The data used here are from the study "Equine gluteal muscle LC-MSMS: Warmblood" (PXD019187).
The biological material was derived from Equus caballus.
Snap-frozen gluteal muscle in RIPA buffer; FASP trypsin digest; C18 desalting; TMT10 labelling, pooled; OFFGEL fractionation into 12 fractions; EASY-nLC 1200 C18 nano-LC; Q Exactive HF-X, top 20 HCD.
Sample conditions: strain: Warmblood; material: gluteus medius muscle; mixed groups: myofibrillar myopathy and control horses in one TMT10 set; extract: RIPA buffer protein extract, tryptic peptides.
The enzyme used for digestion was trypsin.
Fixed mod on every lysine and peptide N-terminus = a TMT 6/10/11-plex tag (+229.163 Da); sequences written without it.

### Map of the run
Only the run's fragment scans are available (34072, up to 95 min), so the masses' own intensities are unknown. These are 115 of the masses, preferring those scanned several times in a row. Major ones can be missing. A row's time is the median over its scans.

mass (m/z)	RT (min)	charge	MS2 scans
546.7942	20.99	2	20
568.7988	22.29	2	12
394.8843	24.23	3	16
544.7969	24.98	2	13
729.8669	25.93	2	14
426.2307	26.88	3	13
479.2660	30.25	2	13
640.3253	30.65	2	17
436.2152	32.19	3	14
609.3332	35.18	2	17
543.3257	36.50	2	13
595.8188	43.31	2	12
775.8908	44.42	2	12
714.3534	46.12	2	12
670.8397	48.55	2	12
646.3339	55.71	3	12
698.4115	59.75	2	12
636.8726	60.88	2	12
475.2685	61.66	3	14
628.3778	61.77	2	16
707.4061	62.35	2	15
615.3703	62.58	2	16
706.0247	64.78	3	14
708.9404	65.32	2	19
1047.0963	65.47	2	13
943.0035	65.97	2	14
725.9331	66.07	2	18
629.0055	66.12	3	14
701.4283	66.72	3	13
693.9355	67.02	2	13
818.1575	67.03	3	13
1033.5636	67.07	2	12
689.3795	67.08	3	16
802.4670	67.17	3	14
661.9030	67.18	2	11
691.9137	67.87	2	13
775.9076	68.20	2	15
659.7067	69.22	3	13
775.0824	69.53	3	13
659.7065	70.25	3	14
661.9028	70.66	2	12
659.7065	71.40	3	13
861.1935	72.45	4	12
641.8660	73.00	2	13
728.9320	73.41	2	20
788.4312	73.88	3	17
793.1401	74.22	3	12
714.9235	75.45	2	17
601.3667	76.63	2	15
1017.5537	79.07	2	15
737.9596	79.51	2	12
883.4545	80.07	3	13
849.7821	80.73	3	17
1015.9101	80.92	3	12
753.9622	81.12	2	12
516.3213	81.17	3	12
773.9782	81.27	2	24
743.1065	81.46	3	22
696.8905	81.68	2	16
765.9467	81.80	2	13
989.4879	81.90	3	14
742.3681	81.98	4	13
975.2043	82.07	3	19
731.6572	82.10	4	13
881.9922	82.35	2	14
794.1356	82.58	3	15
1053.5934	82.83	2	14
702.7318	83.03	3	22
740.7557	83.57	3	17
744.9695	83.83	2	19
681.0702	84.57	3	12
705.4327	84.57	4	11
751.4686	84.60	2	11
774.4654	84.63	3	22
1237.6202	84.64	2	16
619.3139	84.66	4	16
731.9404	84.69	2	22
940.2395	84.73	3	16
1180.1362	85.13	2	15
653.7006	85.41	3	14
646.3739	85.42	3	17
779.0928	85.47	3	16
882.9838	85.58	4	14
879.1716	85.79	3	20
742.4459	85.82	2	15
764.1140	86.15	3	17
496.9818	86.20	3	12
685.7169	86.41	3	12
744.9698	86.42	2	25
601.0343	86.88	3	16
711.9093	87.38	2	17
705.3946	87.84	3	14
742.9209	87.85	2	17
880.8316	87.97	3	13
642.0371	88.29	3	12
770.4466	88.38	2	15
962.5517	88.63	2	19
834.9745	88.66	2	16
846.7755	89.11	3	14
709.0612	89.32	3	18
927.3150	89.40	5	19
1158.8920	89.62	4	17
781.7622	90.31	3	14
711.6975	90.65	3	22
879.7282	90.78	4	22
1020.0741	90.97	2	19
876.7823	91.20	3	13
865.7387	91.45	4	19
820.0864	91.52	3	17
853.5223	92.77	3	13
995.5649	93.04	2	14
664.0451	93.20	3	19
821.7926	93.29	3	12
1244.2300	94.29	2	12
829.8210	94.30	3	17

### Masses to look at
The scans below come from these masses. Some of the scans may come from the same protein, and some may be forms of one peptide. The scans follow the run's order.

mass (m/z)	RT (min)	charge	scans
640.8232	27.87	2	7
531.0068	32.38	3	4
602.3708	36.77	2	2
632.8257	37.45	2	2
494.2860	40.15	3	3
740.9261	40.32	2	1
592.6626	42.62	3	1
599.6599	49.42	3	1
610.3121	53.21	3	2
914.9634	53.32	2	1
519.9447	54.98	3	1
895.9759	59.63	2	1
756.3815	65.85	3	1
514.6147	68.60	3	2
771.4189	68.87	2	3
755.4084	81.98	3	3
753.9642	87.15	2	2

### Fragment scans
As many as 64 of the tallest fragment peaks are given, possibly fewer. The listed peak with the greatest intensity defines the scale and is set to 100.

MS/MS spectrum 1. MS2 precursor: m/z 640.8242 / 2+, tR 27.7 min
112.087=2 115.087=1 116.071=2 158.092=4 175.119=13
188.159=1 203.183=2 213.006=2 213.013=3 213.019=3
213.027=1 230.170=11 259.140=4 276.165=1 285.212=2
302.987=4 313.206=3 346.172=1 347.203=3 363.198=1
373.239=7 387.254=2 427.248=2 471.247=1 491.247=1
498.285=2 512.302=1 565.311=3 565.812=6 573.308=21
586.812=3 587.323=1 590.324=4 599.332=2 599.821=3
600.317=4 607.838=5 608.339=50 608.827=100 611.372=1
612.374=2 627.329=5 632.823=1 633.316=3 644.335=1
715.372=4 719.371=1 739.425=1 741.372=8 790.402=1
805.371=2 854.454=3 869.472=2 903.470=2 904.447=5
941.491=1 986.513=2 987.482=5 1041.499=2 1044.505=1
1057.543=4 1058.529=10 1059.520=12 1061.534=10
Peak assignments: {"y1+": 175.119, "y2+": 276.165, "y3+": 363.198, "y5+": 590.324, "y6+": 719.371, "y7+": 790.402, "y8+": 904.447, "b2+": 491.247, "b5+": 805.371, "y1-NH3+": 158.092, "y2-NH3+": 259.140, "y3-NH3+": 346.172, "b2-CH4SO+": 427.248, "b3-CH4SO+": 498.285, "b4-CH4SO+": 627.329, "b5-CH4SO+": 741.372, "b6-CH4SO+": 854.454, "b7-CH4SO+": 941.491, "b7-H2O+": 987.482, "precursor-CH4SO++": 608.827, "R-NH3 immonium": 112.087, "cleaved tag": 230.170}
Proposed peptides:
  M[+15.9949]NAENISTR (confident)
From: Nebulin (NEB, F6U1P4)

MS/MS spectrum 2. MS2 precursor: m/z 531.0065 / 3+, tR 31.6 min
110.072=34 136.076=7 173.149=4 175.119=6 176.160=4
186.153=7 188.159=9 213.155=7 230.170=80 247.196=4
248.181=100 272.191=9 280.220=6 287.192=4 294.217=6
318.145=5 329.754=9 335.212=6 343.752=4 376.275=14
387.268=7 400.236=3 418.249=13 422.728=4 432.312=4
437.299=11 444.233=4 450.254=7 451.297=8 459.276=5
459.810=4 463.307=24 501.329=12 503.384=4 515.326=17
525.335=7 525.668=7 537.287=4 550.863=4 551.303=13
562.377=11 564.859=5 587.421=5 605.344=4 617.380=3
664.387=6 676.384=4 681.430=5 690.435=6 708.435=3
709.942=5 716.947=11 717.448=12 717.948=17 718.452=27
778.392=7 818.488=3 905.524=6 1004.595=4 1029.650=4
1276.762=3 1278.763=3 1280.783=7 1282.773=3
Peak assignments: {"y1+": 376.275, "y2+": 463.307, "y3+": 562.377, "y4+": 690.435, "y5+": 818.488, "y6+": 905.524, "y7+": 1004.595, "b1++": 294.217, "b2++": 343.752, "b3++": 387.268, "b4++": 451.297, "b5+": 1029.650, "b5++": 515.326, "b6++": 564.859, "precursor-NH3+++": 525.335, "cleaved tag": 230.170, "precursor-NH3+++ 13C": 525.668}
Proposed peptides:
  KVSQQVSK (confident)
From: Nebulin (NEB, F6U1P4)

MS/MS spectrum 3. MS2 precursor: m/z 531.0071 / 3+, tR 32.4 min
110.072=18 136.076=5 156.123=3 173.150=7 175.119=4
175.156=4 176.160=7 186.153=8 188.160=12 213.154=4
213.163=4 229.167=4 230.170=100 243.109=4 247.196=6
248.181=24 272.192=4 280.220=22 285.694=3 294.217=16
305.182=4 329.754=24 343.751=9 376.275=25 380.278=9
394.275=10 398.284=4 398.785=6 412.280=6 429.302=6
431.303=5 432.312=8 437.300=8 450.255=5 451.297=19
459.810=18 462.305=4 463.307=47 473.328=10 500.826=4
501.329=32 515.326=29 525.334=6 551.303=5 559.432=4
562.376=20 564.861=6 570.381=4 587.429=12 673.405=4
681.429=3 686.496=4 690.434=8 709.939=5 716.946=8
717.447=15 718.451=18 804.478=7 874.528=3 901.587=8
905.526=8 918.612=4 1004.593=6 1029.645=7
Peak assignments: {"y1+": 376.275, "y2+": 463.307, "y3+": 562.376, "y4+": 690.434, "y5+": 804.478, "y6+": 905.526, "y7+": 1004.593, "b1+": 587.429, "b1++": 294.217, "b2+": 686.496, "b2++": 343.751, "b3++": 394.275, "b4+": 901.587, "b4++": 451.297, "b5+": 1029.645, "b5++": 515.326, "b6++": 564.861, "y4-NH3+": 673.405, "a1+": 559.432, "precursor-NH3+++": 525.334, "cleaved tag": 230.170}
Proposed peptides:
  KVTNQVSK (confident)
From: Nebulin (NEB, F6U1P4)

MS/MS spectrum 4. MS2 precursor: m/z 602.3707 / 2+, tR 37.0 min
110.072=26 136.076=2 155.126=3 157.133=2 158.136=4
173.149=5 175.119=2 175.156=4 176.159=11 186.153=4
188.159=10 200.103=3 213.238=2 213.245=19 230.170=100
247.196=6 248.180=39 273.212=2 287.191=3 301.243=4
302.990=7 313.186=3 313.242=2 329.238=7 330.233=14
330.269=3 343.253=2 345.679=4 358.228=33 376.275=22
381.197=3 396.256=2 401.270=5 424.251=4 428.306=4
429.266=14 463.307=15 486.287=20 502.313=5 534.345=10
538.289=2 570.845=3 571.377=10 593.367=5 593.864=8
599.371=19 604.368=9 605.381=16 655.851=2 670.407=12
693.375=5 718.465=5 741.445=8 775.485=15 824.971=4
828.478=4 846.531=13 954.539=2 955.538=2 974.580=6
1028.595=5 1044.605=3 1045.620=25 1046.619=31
Peak assignments: {"y1+": 376.275, "y2+": 463.307, "y3+": 534.345, "y4+": 605.381, "y5+": 718.465, "y6+": 775.485, "y7+": 846.531, "b1+": 358.228, "b2+": 429.266, "b3+": 486.287, "b4+": 599.371, "b5+": 670.407, "b6+": 741.445, "b7+": 828.478, "a1+": 330.233, "a2+": 401.270, "a4+": 571.377, "precursor-H2O++": 593.367, "precursor-NH3++": 593.864, "internal AGLA": 313.186, "cleaved tag": 230.170}
Proposed peptides:
  QAGLAASK (confident)
From: Nebulin (NEB, F6U1P4)

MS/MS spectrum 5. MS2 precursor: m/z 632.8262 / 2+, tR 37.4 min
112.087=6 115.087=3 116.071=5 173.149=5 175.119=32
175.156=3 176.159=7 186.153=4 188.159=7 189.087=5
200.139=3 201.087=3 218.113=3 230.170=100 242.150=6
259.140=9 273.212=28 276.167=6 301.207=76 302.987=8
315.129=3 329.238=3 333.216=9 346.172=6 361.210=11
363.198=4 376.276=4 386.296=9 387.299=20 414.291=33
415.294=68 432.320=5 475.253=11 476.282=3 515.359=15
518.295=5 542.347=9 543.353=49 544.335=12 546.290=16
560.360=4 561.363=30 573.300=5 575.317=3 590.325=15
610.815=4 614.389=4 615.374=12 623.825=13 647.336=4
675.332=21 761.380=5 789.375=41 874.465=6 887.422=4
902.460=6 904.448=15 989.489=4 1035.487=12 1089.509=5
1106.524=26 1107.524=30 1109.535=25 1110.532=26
Compared with scan 1, the neutral mass is about 16.00 Da lighter. The peaks in common include scan 1's y1+, y2+, y3+, y5+ and y8+. Moved by the same mass: scan 1's b2+ to 475.253, b5+ to 789.375.
Peak assignments: {"y1+": 175.119, "y2+": 276.167, "y3+": 363.198, "y4+": 476.282, "y5+": 590.325, "y8+": 904.448, "b1+": 361.210, "b2+": 475.253, "b3+": 546.290, "b4+": 675.332, "b5+": 789.375, "b6+": 902.460, "b7+": 989.489, "y2-NH3+": 259.140, "y3-NH3+": 346.172, "y5-NH3+": 573.300, "y8-NH3+": 887.422, "a1+": 333.216, "a3+": 518.295, "a4+": 647.336, "a5+": 761.380, "a6+": 874.465, "precursor-H2O++": 623.825, "internal NAE": 315.129, "R-NH3 immonium": 112.087, "cleaved tag": 230.170}
Proposed peptides:
  MNAENISTR (confident)
From: Nebulin (NEB, F6U1P4)

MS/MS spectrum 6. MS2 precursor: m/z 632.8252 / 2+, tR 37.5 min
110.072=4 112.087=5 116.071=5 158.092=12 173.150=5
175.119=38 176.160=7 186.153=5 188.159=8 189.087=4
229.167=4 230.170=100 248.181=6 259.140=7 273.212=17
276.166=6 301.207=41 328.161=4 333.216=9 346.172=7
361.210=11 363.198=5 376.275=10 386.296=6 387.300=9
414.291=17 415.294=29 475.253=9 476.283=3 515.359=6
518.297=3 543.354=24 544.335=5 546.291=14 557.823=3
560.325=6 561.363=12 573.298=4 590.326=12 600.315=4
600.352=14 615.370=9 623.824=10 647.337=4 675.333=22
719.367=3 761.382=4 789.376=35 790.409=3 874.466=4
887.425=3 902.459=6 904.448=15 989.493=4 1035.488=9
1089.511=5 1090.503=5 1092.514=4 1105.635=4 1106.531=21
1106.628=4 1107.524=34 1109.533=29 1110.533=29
The same precursor as scan 5 and at about the same time. The peaks in common include scan 5's b6+, b7+, y1+, y2+, y3+, y4+, y5+ and y8+.
Peak assignments: {"y1+": 175.119, "y2+": 276.166, "y3+": 363.198, "y4+": 476.283, "y5+": 590.326, "y6+": 719.367, "y7+": 790.409, "y8+": 904.448, "b1+": 361.210, "b2+": 475.253, "b3+": 546.291, "b4+": 675.333, "b5+": 789.376, "b6+": 902.459, "b7+": 989.493, "y1-NH3+": 158.092, "y2-NH3+": 259.140, "y3-NH3+": 346.172, "y5-NH3+": 573.298, "y8-NH3+": 887.425, "a1+": 333.216, "a3+": 518.297, "a4+": 647.337, "a5+": 761.382, "a6+": 874.466, "precursor-H2O++": 623.824, "R-NH3 immonium": 112.087, "cleaved tag": 230.170}
Proposed peptides:
  MNAENISTR (confident)
From: Nebulin (NEB, F6U1P4)

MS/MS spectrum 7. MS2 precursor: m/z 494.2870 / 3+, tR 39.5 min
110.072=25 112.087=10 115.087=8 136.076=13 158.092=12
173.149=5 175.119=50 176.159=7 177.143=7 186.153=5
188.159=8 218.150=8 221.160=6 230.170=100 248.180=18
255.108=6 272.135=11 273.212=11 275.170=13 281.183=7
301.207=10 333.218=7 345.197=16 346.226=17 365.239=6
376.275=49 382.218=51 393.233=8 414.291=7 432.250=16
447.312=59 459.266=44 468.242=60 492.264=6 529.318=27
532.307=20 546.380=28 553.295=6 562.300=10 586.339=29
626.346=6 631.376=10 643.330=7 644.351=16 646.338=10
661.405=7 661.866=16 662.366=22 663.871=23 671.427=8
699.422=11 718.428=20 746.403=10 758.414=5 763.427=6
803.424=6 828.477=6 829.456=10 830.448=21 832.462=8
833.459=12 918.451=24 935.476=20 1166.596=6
Peak assignments: {"y1+": 376.275, "y2+": 447.312, "y3+": 546.380, "y4+": 661.405, "y5+": 718.428, "y6+": 833.459, "b1+": 393.233, "b2++": 275.170, "b4+": 763.427, "b4++": 382.218, "b6+": 935.476, "b6++": 468.242, "b8++": 553.295, "b2-NH3+": 532.307, "b3-NH3+": 631.376, "b4-NH3+": 746.403, "b5-NH3+": 803.424, "b6-NH3+": 918.451, "a1+": 365.239, "R-NH3 immonium": 112.087, "Y immonium": 136.076, "cleaved tag": 230.170}
Proposed peptides:
  YRVDGDVAK (confident)
From: Nebulin (NEB, F6U1P4)

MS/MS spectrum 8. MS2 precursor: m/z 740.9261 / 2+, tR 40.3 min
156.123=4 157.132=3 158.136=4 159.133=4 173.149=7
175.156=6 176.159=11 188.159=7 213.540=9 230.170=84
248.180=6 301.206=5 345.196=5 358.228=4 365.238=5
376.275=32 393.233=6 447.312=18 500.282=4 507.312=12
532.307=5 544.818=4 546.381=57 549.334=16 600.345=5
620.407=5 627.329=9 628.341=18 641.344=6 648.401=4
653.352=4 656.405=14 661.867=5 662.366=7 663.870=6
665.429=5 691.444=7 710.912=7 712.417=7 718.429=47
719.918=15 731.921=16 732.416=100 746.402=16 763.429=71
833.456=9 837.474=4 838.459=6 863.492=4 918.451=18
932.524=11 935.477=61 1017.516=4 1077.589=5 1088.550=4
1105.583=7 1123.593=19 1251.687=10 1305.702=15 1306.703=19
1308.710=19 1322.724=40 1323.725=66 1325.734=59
Same neutral mass as scan 7, in a different charge state. Recurring here: scan 7's b1+, b4+, b6+, y1+, y2+, y3+, y5+ and y6+.
Peak assignments: {"y1+": 376.275, "y2+": 447.312, "y3+": 546.381, "y5+": 718.429, "y6+": 833.456, "y7+": 932.524, "y8++": 544.818, "b1+": 393.233, "b2+": 549.334, "b3+": 648.401, "b4+": 763.429, "b6+": 935.477, "b8+": 1105.583, "b2-NH3+": 532.307, "b4-NH3+": 746.402, "b6-NH3+": 918.451, "b7-NH3+": 1017.516, "b8-NH3+": 1088.550, "a1+": 365.238, "a3+": 620.407, "a8+": 1077.589, "precursor-H2O++": 731.921, "precursor-NH3++": 732.416, "cleaved tag": 230.170}
Proposed peptides:
  YRVDGDVAK (confident)
From: Nebulin (NEB, F6U1P4)

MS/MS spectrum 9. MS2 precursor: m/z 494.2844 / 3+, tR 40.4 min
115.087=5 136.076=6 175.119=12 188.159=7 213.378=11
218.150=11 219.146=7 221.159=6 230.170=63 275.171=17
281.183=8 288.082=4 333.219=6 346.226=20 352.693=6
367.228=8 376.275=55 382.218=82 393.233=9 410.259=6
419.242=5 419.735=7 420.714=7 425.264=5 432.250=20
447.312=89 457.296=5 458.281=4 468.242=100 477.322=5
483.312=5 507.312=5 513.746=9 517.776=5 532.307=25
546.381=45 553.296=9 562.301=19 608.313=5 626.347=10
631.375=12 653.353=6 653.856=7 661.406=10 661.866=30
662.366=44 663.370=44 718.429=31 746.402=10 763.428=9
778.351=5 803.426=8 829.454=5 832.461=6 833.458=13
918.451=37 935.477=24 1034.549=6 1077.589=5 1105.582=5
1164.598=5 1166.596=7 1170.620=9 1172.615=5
The same neutral mass as scan 8, in a different charge state and at about the same time. Shared peaks include scan 8's b4+, b6+, b8+, y1+, y2+, y3+, y5+ and y6+.
Peak assignments: {"y1+": 376.275, "y2+": 447.312, "y3+": 546.381, "y4+": 661.406, "y5+": 718.429, "y6+": 833.458, "b1+": 393.233, "b2++": 275.171, "b4+": 763.428, "b4++": 382.218, "b6+": 935.477, "b6++": 468.242, "b7+": 1034.549, "b7++": 517.776, "b8+": 1105.582, "b8++": 553.296, "b2-NH3+": 532.307, "b3-NH3+": 631.375, "b4-NH3+": 746.402, "b5-NH3+": 803.426, "b6-NH3+": 918.451, "a8+": 1077.589, "internal DGD": 288.082, "Y immonium": 136.076, "cleaved tag": 230.170}
Proposed peptides:
  YRVDGDVAK (confident)
From: Nebulin (NEB, F6U1P4)

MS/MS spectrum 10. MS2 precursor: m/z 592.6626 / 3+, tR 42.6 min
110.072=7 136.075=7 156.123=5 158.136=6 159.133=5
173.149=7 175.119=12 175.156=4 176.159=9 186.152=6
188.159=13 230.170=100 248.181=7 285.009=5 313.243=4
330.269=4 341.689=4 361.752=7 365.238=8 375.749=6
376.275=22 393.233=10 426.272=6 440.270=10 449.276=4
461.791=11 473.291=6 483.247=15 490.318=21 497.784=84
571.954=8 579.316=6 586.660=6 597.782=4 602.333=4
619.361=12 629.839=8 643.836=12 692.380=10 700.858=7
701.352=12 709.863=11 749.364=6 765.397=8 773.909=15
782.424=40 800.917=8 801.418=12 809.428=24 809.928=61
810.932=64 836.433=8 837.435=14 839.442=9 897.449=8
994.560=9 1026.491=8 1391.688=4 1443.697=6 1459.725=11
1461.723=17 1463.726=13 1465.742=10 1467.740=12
Peak assignments: {"y1+": 376.275, "y2+": 490.318, "y3+": 619.361, "y4+": 782.424, "y5+": 897.449, "y6+": 1026.491, "y7++": 692.380, "b1+": 393.233, "b2++": 375.749, "b3++": 440.270, "b4+": 994.560, "b4++": 497.784, "b5++": 579.316, "b6++": 643.836, "b7++": 700.858, "y2-NH3+": 473.291, "y3-NH3+": 602.333, "y4-NH3+": 765.397, "a1+": 365.238, "precursor-H2O+++": 586.660, "Y immonium": 136.075, "cleaved tag": 230.170}
Proposed peptides:
  YKEDYENK (confident)
From: Nebulin (NEB, F6U1P4)

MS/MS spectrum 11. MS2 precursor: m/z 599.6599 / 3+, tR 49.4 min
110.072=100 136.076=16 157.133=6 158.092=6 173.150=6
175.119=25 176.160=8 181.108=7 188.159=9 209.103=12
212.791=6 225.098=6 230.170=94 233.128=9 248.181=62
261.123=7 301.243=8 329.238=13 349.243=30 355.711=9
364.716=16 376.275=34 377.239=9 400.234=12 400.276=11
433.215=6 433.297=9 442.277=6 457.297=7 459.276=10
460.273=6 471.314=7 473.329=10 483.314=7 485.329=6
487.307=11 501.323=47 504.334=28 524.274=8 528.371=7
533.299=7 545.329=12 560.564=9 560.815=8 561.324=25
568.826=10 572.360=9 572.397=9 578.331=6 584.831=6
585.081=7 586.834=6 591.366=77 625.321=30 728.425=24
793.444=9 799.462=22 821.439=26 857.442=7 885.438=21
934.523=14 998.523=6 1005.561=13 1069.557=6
Peak assignments: {"y1+": 376.275, "y2+": 504.334, "y3+": 591.366, "y4+": 728.425, "y4++": 364.716, "y5+": 799.462, "y5++": 400.234, "y8++": 586.834, "b1+": 377.239, "b2+": 524.274, "b3+": 625.321, "b5+": 885.438, "b6+": 998.523, "b7+": 1069.557, "y2-NH3+": 487.307, "y4-H2O++": 355.711, "b2-CH4SO+": 460.273, "b3-CH4SO+": 561.324, "b5-CH4SO+": 821.439, "b6-CH4SO+": 934.523, "b7-CH4SO+": 1005.561, "a1+": 349.243, "a5+": 857.442, "precursor-CH4SO+++": 578.331, "internal AH-CO": 181.108, "internal AH": 209.103, "internal HS": 225.098, "internal PY-CO": 233.128, "internal PY": 261.123, "H immonium": 110.072, "Y immonium": 136.076, "cleaved tag": 230.170}
Proposed peptides:
  FM[+15.9949]TPYIAHSQK (confident)
From: Nebulin (NEB, F6U1P4)

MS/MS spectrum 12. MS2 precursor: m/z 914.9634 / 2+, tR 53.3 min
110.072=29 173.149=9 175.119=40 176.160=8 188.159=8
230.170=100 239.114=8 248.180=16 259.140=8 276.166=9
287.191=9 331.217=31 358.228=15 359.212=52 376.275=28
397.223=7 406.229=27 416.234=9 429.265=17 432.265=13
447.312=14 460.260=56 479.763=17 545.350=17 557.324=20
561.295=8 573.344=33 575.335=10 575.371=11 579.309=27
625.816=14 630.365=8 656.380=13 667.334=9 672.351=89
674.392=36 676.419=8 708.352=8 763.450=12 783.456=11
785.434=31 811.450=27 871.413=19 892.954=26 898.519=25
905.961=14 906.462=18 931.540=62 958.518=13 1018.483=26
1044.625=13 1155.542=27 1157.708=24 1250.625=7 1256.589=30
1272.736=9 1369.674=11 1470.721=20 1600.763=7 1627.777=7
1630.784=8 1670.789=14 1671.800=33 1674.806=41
Peak assignments: {"y1+": 175.119, "y2+": 276.166, "y5+": 579.309, "y6+": 708.352, "y7+": 871.413, "y8+": 1018.483, "y9+": 1155.542, "y10+": 1256.589, "y11+": 1369.674, "y12+": 1470.721, "b1+": 359.212, "b2+": 460.260, "b3+": 573.344, "b4+": 674.392, "b5+": 811.450, "b6+": 958.518, "b6++": 479.763, "b7++": 561.295, "b8+": 1250.625, "b8++": 625.816, "y2-NH3+": 259.140, "b4-H2O+": 656.380, "b9-H2O++": 667.334, "a1+": 331.217, "a2+": 432.265, "a3+": 545.350, "a5+": 783.456, "precursor-H2O++": 905.961, "precursor-NH3++": 906.462, "internal TH": 239.114, "H immonium": 110.072, "cleaved tag": 230.170}
Proposed peptides:
  ETITHFYETTTTR (confident)
From: Nebulin (NEB, F6U1P4)
Likely interfering peptide: GAAQNIIPASTGAAK [z=2] - b2+ 358.228, y1+ 376.275, b3+ 429.265, y2+ 447.312, b4+ 557.324, y4+ 575.371, y5+ 676.419, y6+ 763.450, y8+ 931.540, y9+ 1044.625, y10+ 1157.708

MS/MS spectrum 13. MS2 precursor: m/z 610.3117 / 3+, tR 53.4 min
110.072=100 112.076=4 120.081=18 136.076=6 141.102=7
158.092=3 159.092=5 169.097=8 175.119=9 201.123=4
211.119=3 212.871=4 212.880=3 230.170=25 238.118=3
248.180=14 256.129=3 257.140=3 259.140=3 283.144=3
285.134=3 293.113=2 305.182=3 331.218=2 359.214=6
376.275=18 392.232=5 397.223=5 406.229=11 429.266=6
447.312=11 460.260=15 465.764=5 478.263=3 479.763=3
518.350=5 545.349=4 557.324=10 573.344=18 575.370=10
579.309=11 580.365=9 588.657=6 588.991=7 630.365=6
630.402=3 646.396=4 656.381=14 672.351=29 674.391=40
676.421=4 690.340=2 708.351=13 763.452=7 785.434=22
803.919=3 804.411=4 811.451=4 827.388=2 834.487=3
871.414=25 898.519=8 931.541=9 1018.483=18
Same neutral mass as scan 12, at another charge and at about the same time. The peaks in common include that scan's b4+, b5+, b6++, y1+, y5+, y6+, y7+ and y8+.
Peak assignments: {"y1+": 175.119, "y4+": 478.263, "y5+": 579.309, "y6+": 708.351, "y7+": 871.414, "y8+": 1018.483, "b1+": 359.214, "b2+": 460.260, "b3+": 573.344, "b4+": 674.391, "b5+": 811.451, "b5++": 406.229, "b6++": 479.763, "y1-NH3+": 158.092, "y2-NH3+": 259.140, "y6-H2O+": 690.340, "b4-H2O+": 656.381, "b5-H2O++": 397.223, "a1+": 331.218, "a3+": 545.349, "a4+": 646.396, "internal HF-CO": 257.140, "internal HF": 285.134, "internal YE": 293.113, "H immonium": 110.072, "F immonium": 120.081, "Y immonium": 136.076, "cleaved tag": 230.170}
Proposed peptides:
  ETITHFYETTTTR (confident)
From: Nebulin (NEB, F6U1P4)
Likely interfering peptide: GAAQNIIPASTGAAK [z=3] - y1+ 376.275, b3+ 429.266, y2+ 447.312, y3+ 518.350, b4+ 557.324, y4+ 575.370, y5+ 676.421, y6+ 763.452, y7+ 834.487, y8+ 931.541

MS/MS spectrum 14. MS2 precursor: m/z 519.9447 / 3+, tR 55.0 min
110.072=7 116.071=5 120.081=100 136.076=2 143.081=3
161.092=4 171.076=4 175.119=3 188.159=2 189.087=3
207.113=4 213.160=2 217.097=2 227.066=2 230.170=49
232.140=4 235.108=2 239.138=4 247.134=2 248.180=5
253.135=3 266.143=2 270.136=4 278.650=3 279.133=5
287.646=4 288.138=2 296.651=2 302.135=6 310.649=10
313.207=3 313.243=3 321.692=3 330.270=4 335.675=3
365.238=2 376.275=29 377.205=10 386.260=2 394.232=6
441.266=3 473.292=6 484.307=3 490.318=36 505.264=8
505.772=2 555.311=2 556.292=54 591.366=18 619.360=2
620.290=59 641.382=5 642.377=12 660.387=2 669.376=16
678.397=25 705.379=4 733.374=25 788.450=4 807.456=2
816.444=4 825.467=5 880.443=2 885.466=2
Peak assignments: {"y1+": 376.275, "y2+": 490.318, "y3+": 591.366, "y4+": 678.397, "y5+": 825.467, "b1+": 377.205, "b2+": 505.264, "b3+": 620.290, "b4+": 733.374, "b5+": 880.443, "y2-NH3+": 473.292, "y4-H2O+": 660.387, "y5-H2O+": 807.456, "b2-CH4SO+": 441.266, "b3-CH4SO+": 556.292, "b4-CH4SO+": 669.376, "b5-CH4SO+": 816.444, "a4+": 705.379, "internal ST-CO": 161.092, "internal ST-H2O": 171.076, "internal ST": 189.087, "internal FS-CO": 207.113, "internal FS-H2O": 217.097, "internal FS": 235.108, "F immonium": 120.081, "cleaved tag": 230.170}
Proposed peptides:
  M[+15.9949]QDLFSTNK (confident)
From: Nebulin (NEB, F6U1P4)

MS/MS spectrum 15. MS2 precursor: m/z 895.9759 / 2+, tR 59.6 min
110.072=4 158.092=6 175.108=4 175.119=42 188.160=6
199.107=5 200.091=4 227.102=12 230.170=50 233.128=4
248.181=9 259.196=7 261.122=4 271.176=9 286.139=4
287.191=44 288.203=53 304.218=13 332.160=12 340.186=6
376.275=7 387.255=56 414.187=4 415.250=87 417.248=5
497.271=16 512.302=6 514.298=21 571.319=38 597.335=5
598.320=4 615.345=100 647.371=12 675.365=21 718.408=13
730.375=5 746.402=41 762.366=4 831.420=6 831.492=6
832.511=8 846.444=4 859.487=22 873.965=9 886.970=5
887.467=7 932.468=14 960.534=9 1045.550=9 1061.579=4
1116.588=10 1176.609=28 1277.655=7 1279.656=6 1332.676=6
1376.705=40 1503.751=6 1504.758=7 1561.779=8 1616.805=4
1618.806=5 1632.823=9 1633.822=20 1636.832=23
Peak assignments: {"y1+": 175.119, "y2+": 288.203, "y3+": 417.248, "y4+": 514.298, "y5+": 615.345, "y6+": 730.375, "y7+": 831.420, "y8+": 932.468, "y9+": 1045.550, "y10+": 1116.588, "y11+": 1279.656, "y12+": 1376.705, "y13+": 1504.758, "b1+": 287.191, "b2+": 415.250, "b3+": 512.302, "b4+": 675.365, "b5+": 746.402, "b6+": 859.487, "b7+": 960.534, "b8+": 1061.579, "b9+": 1176.609, "b10+": 1277.655, "b12+": 1503.751, "y1-NH3+": 158.092, "y2-NH3+": 271.176, "y4-NH3+": 497.271, "y5-H2O+": 597.335, "y5-NH3+": 598.320, "a1+": 259.196, "a2+": 387.255, "a4+": 647.371, "a5+": 718.408, "a6+": 831.492, "precursor-H2O++": 886.970, "precursor-NH3++": 887.467, "internal TP": 199.107, "internal PE": 227.102, "internal PY-CO": 233.128, "internal PY": 261.122, "internal PYA": 332.160, "internal PEL": 340.186, "cleaved tag": 230.170}
Proposed peptides:
  GQPYAITTDTPELR (confident)
From: Nebulin (NEB, F6U1P4)

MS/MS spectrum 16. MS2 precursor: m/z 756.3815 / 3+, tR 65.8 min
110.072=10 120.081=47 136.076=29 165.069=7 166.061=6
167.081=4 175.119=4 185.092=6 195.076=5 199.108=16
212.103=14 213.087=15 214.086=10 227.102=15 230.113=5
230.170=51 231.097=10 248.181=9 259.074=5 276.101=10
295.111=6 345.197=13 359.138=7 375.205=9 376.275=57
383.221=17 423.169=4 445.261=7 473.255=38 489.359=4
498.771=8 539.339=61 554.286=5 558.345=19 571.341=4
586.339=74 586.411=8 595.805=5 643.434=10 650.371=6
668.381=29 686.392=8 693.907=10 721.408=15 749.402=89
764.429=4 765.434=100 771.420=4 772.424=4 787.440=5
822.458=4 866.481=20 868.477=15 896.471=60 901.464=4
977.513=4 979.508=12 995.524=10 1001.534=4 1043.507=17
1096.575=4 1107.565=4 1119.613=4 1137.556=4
Peak assignments: {"y1+": 376.275, "y2+": 539.339, "y3+": 668.381, "y4+": 765.434, "y4++": 383.221, "y5+": 866.481, "y6+": 995.524, "y7+": 1096.575, "b1+": 345.197, "b2+": 473.255, "b3+": 586.339, "b4+": 749.402, "b5+": 896.471, "b6+": 1043.507, "y3-H2O+": 650.371, "y6-H2O+": 977.513, "b6-CH4SO+": 979.508, "b7-CH4SO+": 1107.565, "a2+": 445.261, "a3+": 558.345, "a4+": 721.408, "a5+": 868.477, "internal TP": 199.108, "internal QT-H2O": 212.103, "internal TE-H2O": 213.087, "internal PE": 227.102, "internal QT": 230.113, "internal TE": 231.097, "internal M[+15.9949]Q": 276.101, "internal FM[+15.9949]": 295.111, "internal FM[+15.9949]Q": 423.169, "F immonium": 120.081, "Y immonium": 136.076, "cleaved tag": 230.170}
Proposed peptides:
  DQIYFM[+15.9949]QTETPEYK (confident)
From: Nebulin (NEB, F6U1P4)

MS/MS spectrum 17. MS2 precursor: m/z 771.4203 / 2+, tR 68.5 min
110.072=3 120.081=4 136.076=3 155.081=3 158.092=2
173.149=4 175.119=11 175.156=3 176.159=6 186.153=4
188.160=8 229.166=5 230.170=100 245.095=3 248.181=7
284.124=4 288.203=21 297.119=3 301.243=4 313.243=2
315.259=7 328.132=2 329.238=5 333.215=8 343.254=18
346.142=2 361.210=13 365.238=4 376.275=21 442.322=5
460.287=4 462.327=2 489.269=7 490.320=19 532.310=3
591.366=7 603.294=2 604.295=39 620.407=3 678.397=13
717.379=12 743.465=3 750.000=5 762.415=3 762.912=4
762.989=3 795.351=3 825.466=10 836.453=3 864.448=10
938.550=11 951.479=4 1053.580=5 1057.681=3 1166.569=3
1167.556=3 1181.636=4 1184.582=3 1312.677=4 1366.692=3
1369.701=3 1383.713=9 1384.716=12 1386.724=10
Compared with scan 14, this peptide measures about 15.99 Da lighter. Shared peaks include scan 14's y1+, y2+, y3+, y4+ and y5+. Moved by the same mass: that scan's b1+ to 361.210, b2+ to 489.269, b3+ to 604.295, b4+ to 717.379, b5+ to 864.448.
Peak assignments: {"y1+": 376.275, "y2+": 490.320, "y3+": 591.366, "y4+": 678.397, "y5+": 825.466, "y6+": 938.550, "y7+": 1053.580, "y8+": 1181.636, "b1+": 361.210, "b2+": 489.269, "b3+": 604.295, "b4+": 717.379, "b5+": 864.448, "b6+": 951.479, "b8+": 1166.569, "a1+": 333.215, "a5+": 836.453, "precursor-H2O++": 762.415, "precursor-NH3++": 762.912, "F immonium": 120.081, "cleaved tag": 230.170}
Proposed peptides:
  MQDLFSTNK (confident)
From: Nebulin (NEB, F6U1P4)

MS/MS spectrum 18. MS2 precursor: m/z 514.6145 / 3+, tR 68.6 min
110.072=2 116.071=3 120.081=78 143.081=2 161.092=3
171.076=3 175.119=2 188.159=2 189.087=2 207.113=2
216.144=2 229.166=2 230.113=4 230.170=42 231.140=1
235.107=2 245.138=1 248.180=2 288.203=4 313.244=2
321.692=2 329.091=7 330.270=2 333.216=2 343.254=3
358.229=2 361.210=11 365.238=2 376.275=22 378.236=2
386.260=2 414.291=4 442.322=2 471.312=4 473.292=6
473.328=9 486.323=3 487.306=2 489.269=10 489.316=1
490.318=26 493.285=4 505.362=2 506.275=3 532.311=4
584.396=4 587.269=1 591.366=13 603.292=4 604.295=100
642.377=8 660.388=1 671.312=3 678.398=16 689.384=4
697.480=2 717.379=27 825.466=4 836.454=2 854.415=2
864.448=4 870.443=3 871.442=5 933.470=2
Same neutral mass as scan 17, at another charge and at about the same time. The peaks in common include scan 17's b3+, b4+, b5+, y1+, y2+, y3+, y4+ and y5+.
Peak assignments: {"y1+": 376.275, "y2+": 490.318, "y3+": 591.366, "y4+": 678.398, "y5+": 825.466, "b1+": 361.210, "b2+": 489.269, "b3+": 604.295, "b4+": 717.379, "b5+": 864.448, "y2-NH3+": 473.292, "y4-H2O+": 660.388, "b3-NH3+": 587.269, "b6-H2O+": 933.470, "a1+": 333.216, "a4+": 689.384, "a5+": 836.454, "internal ST-CO": 161.092, "internal ST-H2O": 171.076, "internal ST": 189.087, "internal FS-CO": 207.113, "internal FS": 235.107, "F immonium": 120.081, "cleaved tag": 230.170}
Proposed peptides:
  MQDLFSTNK (confident)
From: Nebulin (NEB, F6U1P4)

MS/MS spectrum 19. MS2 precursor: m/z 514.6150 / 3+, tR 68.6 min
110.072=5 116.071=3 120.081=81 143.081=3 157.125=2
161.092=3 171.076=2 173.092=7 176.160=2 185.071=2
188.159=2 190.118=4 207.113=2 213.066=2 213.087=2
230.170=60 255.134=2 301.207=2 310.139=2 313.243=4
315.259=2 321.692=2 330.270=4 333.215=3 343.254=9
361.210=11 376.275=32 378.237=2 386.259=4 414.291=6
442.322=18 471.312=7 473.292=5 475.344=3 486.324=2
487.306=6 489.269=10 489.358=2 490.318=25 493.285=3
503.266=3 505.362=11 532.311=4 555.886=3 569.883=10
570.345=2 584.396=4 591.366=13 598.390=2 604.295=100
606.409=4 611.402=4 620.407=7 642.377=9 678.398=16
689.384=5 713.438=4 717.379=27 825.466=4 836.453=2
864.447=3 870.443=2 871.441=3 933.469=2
Same precursor as scan 18 and at about the same time. The peaks in common include that scan's b3+, b4+, b5+, y1+, y2+, y3+, y4+ and y5+.
Peak assignments: {"y1+": 376.275, "y2+": 490.318, "y3+": 591.366, "y4+": 678.398, "y5+": 825.466, "b1+": 361.210, "b2+": 489.269, "b3+": 604.295, "b4+": 717.379, "b5+": 864.447, "y2-NH3+": 473.292, "b6-H2O+": 933.469, "a1+": 333.215, "a4+": 689.384, "a5+": 836.453, "F immonium": 120.081, "cleaved tag": 230.170}
Proposed peptides:
  MQDLFSTNK (confident)
From: Nebulin (NEB, F6U1P4)

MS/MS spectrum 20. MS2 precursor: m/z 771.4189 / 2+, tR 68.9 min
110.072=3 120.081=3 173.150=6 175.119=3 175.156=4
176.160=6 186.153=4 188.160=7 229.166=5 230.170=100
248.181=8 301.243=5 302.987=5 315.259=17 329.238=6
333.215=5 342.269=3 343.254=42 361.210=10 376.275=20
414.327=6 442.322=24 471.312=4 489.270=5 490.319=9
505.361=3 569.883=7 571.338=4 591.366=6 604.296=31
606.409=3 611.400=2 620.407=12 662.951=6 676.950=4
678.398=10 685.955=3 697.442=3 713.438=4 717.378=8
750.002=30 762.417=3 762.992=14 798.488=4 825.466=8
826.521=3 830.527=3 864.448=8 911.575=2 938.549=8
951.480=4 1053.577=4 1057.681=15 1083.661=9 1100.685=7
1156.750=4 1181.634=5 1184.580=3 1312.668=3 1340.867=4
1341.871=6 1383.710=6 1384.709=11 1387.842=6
The same neutral mass as scan 19, in a different charge state and at about the same time. Shared peaks include scan 19's b3+, b4+, b5+, y1+, y2+, y3+, y4+ and y5+.
Peak assignments: {"y1+": 376.275, "y2+": 490.319, "y3+": 591.366, "y4+": 678.398, "y5+": 825.466, "y6+": 938.549, "y7+": 1053.577, "y8+": 1181.634, "b1+": 361.210, "b2+": 489.270, "b3+": 604.296, "b4+": 717.378, "b5+": 864.448, "b6+": 951.480, "a1+": 333.215, "precursor-H2O++": 762.417, "F immonium": 120.081, "cleaved tag": 230.170}
Proposed peptides:
  MQDLFSTNK (confident)
From: Nebulin (NEB, F6U1P4)

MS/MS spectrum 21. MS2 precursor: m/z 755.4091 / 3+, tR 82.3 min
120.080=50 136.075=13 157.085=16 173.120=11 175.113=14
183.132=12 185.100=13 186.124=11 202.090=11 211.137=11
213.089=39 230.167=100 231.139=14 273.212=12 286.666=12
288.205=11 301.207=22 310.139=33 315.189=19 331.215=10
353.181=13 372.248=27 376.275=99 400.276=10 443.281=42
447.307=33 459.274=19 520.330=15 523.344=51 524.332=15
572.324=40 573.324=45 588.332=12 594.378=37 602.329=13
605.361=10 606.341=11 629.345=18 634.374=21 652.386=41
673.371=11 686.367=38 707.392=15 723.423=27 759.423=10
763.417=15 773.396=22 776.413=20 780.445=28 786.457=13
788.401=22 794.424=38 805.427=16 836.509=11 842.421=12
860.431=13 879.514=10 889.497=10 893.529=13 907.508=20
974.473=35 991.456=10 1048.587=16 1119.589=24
Peak assignments: {"y1+": 376.275, "y3+": 594.378, "y4+": 723.423, "y5+": 836.509, "y7+": 1048.587, "y8++": 573.324, "b1+": 331.215, "b2+": 459.274, "b3+": 606.341, "b4+": 707.392, "b5+": 794.424, "b6+": 907.508, "b8+": 1119.589, "b3-H2O+": 588.332, "b5-H2O+": 776.413, "b6-H2O+": 889.497, "a6+": 879.514, "internal PDP": 310.139, "F immonium": 120.080}
Proposed peptides:
  TQFTSLPDPPDIEFAK (confident)
From: Nebulin (NEB, F6U1P4)

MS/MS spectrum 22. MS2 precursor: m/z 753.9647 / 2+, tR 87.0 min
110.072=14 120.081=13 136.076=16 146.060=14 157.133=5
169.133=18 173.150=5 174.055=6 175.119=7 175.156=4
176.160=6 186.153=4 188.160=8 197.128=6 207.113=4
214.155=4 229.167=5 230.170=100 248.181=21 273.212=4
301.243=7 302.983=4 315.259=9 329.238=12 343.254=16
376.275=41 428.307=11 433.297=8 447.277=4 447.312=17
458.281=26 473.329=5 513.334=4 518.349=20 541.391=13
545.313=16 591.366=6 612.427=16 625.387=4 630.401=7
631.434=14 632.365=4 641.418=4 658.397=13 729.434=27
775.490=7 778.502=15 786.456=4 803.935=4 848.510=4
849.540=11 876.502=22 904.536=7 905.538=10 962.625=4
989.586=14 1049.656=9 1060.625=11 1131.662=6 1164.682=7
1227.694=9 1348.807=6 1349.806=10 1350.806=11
Peak assignments: {"y1+": 376.275, "y2+": 447.312, "y3+": 518.349, "y4+": 631.434, "y5+": 778.502, "y6+": 849.540, "y7+": 962.625, "y8+": 1049.656, "y9+": 1164.682, "b1+": 343.254, "b2+": 458.281, "b3+": 545.313, "b4+": 658.397, "b5+": 729.434, "b6+": 876.502, "b7+": 989.586, "b8+": 1060.625, "b9+": 1131.662, "a1+": 315.259, "a4+": 630.401, "a6+": 848.510, "F immonium": 120.081, "cleaved tag": 230.170}
Proposed peptides:
  LDSLAFLAAK (confident)
From: a variant or close relative of Nebulin (NEB, F6U1P4)

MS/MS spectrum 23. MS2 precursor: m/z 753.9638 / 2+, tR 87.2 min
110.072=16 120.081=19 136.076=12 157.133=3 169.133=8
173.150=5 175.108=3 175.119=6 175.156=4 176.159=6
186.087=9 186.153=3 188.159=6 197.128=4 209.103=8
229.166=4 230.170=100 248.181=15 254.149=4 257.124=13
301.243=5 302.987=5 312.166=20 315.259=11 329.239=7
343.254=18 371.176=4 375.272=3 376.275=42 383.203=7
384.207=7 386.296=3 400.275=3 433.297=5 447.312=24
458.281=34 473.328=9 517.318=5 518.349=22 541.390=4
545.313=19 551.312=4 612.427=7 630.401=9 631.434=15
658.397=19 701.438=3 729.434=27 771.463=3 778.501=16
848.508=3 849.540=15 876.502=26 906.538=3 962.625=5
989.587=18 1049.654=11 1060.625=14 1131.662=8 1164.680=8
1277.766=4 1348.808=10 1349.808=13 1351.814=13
The same precursor as scan 22 and at about the same time. Recurring here: scan 22's y2+, y3+, y4+, y5+, y6+, y7+, y8+ and y9+.
Peak assignments: {"y1+": 376.275, "y2+": 447.312, "y3+": 518.349, "y4+": 631.434, "y5+": 778.501, "y6+": 849.540, "y7+": 962.625, "y8+": 1049.654, "y9+": 1164.680, "b1+": 343.254, "b2+": 458.281, "b3+": 545.313, "b4+": 658.397, "b5+": 729.434, "b6+": 876.502, "b7+": 989.587, "b8+": 1060.625, "b9+": 1131.662, "a1+": 315.259, "a3+": 517.318, "a4+": 630.401, "a5+": 701.438, "a6+": 848.508, "F immonium": 120.081, "cleaved tag": 230.170}
Proposed peptides:
  LDSLAFLAAK (confident)
From: a variant or close relative of Nebulin (NEB, F6U1P4)

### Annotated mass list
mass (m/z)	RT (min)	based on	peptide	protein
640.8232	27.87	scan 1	M[+15.9949]NAENISTR	NEB
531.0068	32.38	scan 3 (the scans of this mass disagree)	KVTNQVSK	NEB
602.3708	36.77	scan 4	QAGLAASK	NEB
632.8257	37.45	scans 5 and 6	MNAENISTR	NEB
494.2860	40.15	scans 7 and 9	YRVDGDVAK	NEB
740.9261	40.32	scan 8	YRVDGDVAK	NEB
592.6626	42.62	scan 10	YKEDYENK	NEB
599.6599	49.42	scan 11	FM[+15.9949]TPYIAHSQK	NEB
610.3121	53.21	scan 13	ETITHFYETTTTR	NEB
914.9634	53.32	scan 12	ETITHFYETTTTR	NEB
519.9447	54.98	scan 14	M[+15.9949]QDLFSTNK	NEB
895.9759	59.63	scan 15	GQPYAITTDTPELR	NEB
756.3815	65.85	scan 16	DQIYFM[+15.9949]QTETPEYK	NEB
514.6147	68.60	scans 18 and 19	MQDLFSTNK	NEB
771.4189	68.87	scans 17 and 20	MQDLFSTNK	NEB
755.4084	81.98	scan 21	TQFTSLPDPPDIEFAK	NEB
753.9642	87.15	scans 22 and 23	LDSLAFLAAK	a variant or close relative of NEB

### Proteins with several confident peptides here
- Scans 1, 2, 3, 4, 5, 6, 7, 8, 9, 10, 11, 12, 13, 14, 15, 16, 17, 18, 19, 20, 21, 22 and 23: 13 peptides of Nebulin (NEB, F6U1P4) or of its close relatives.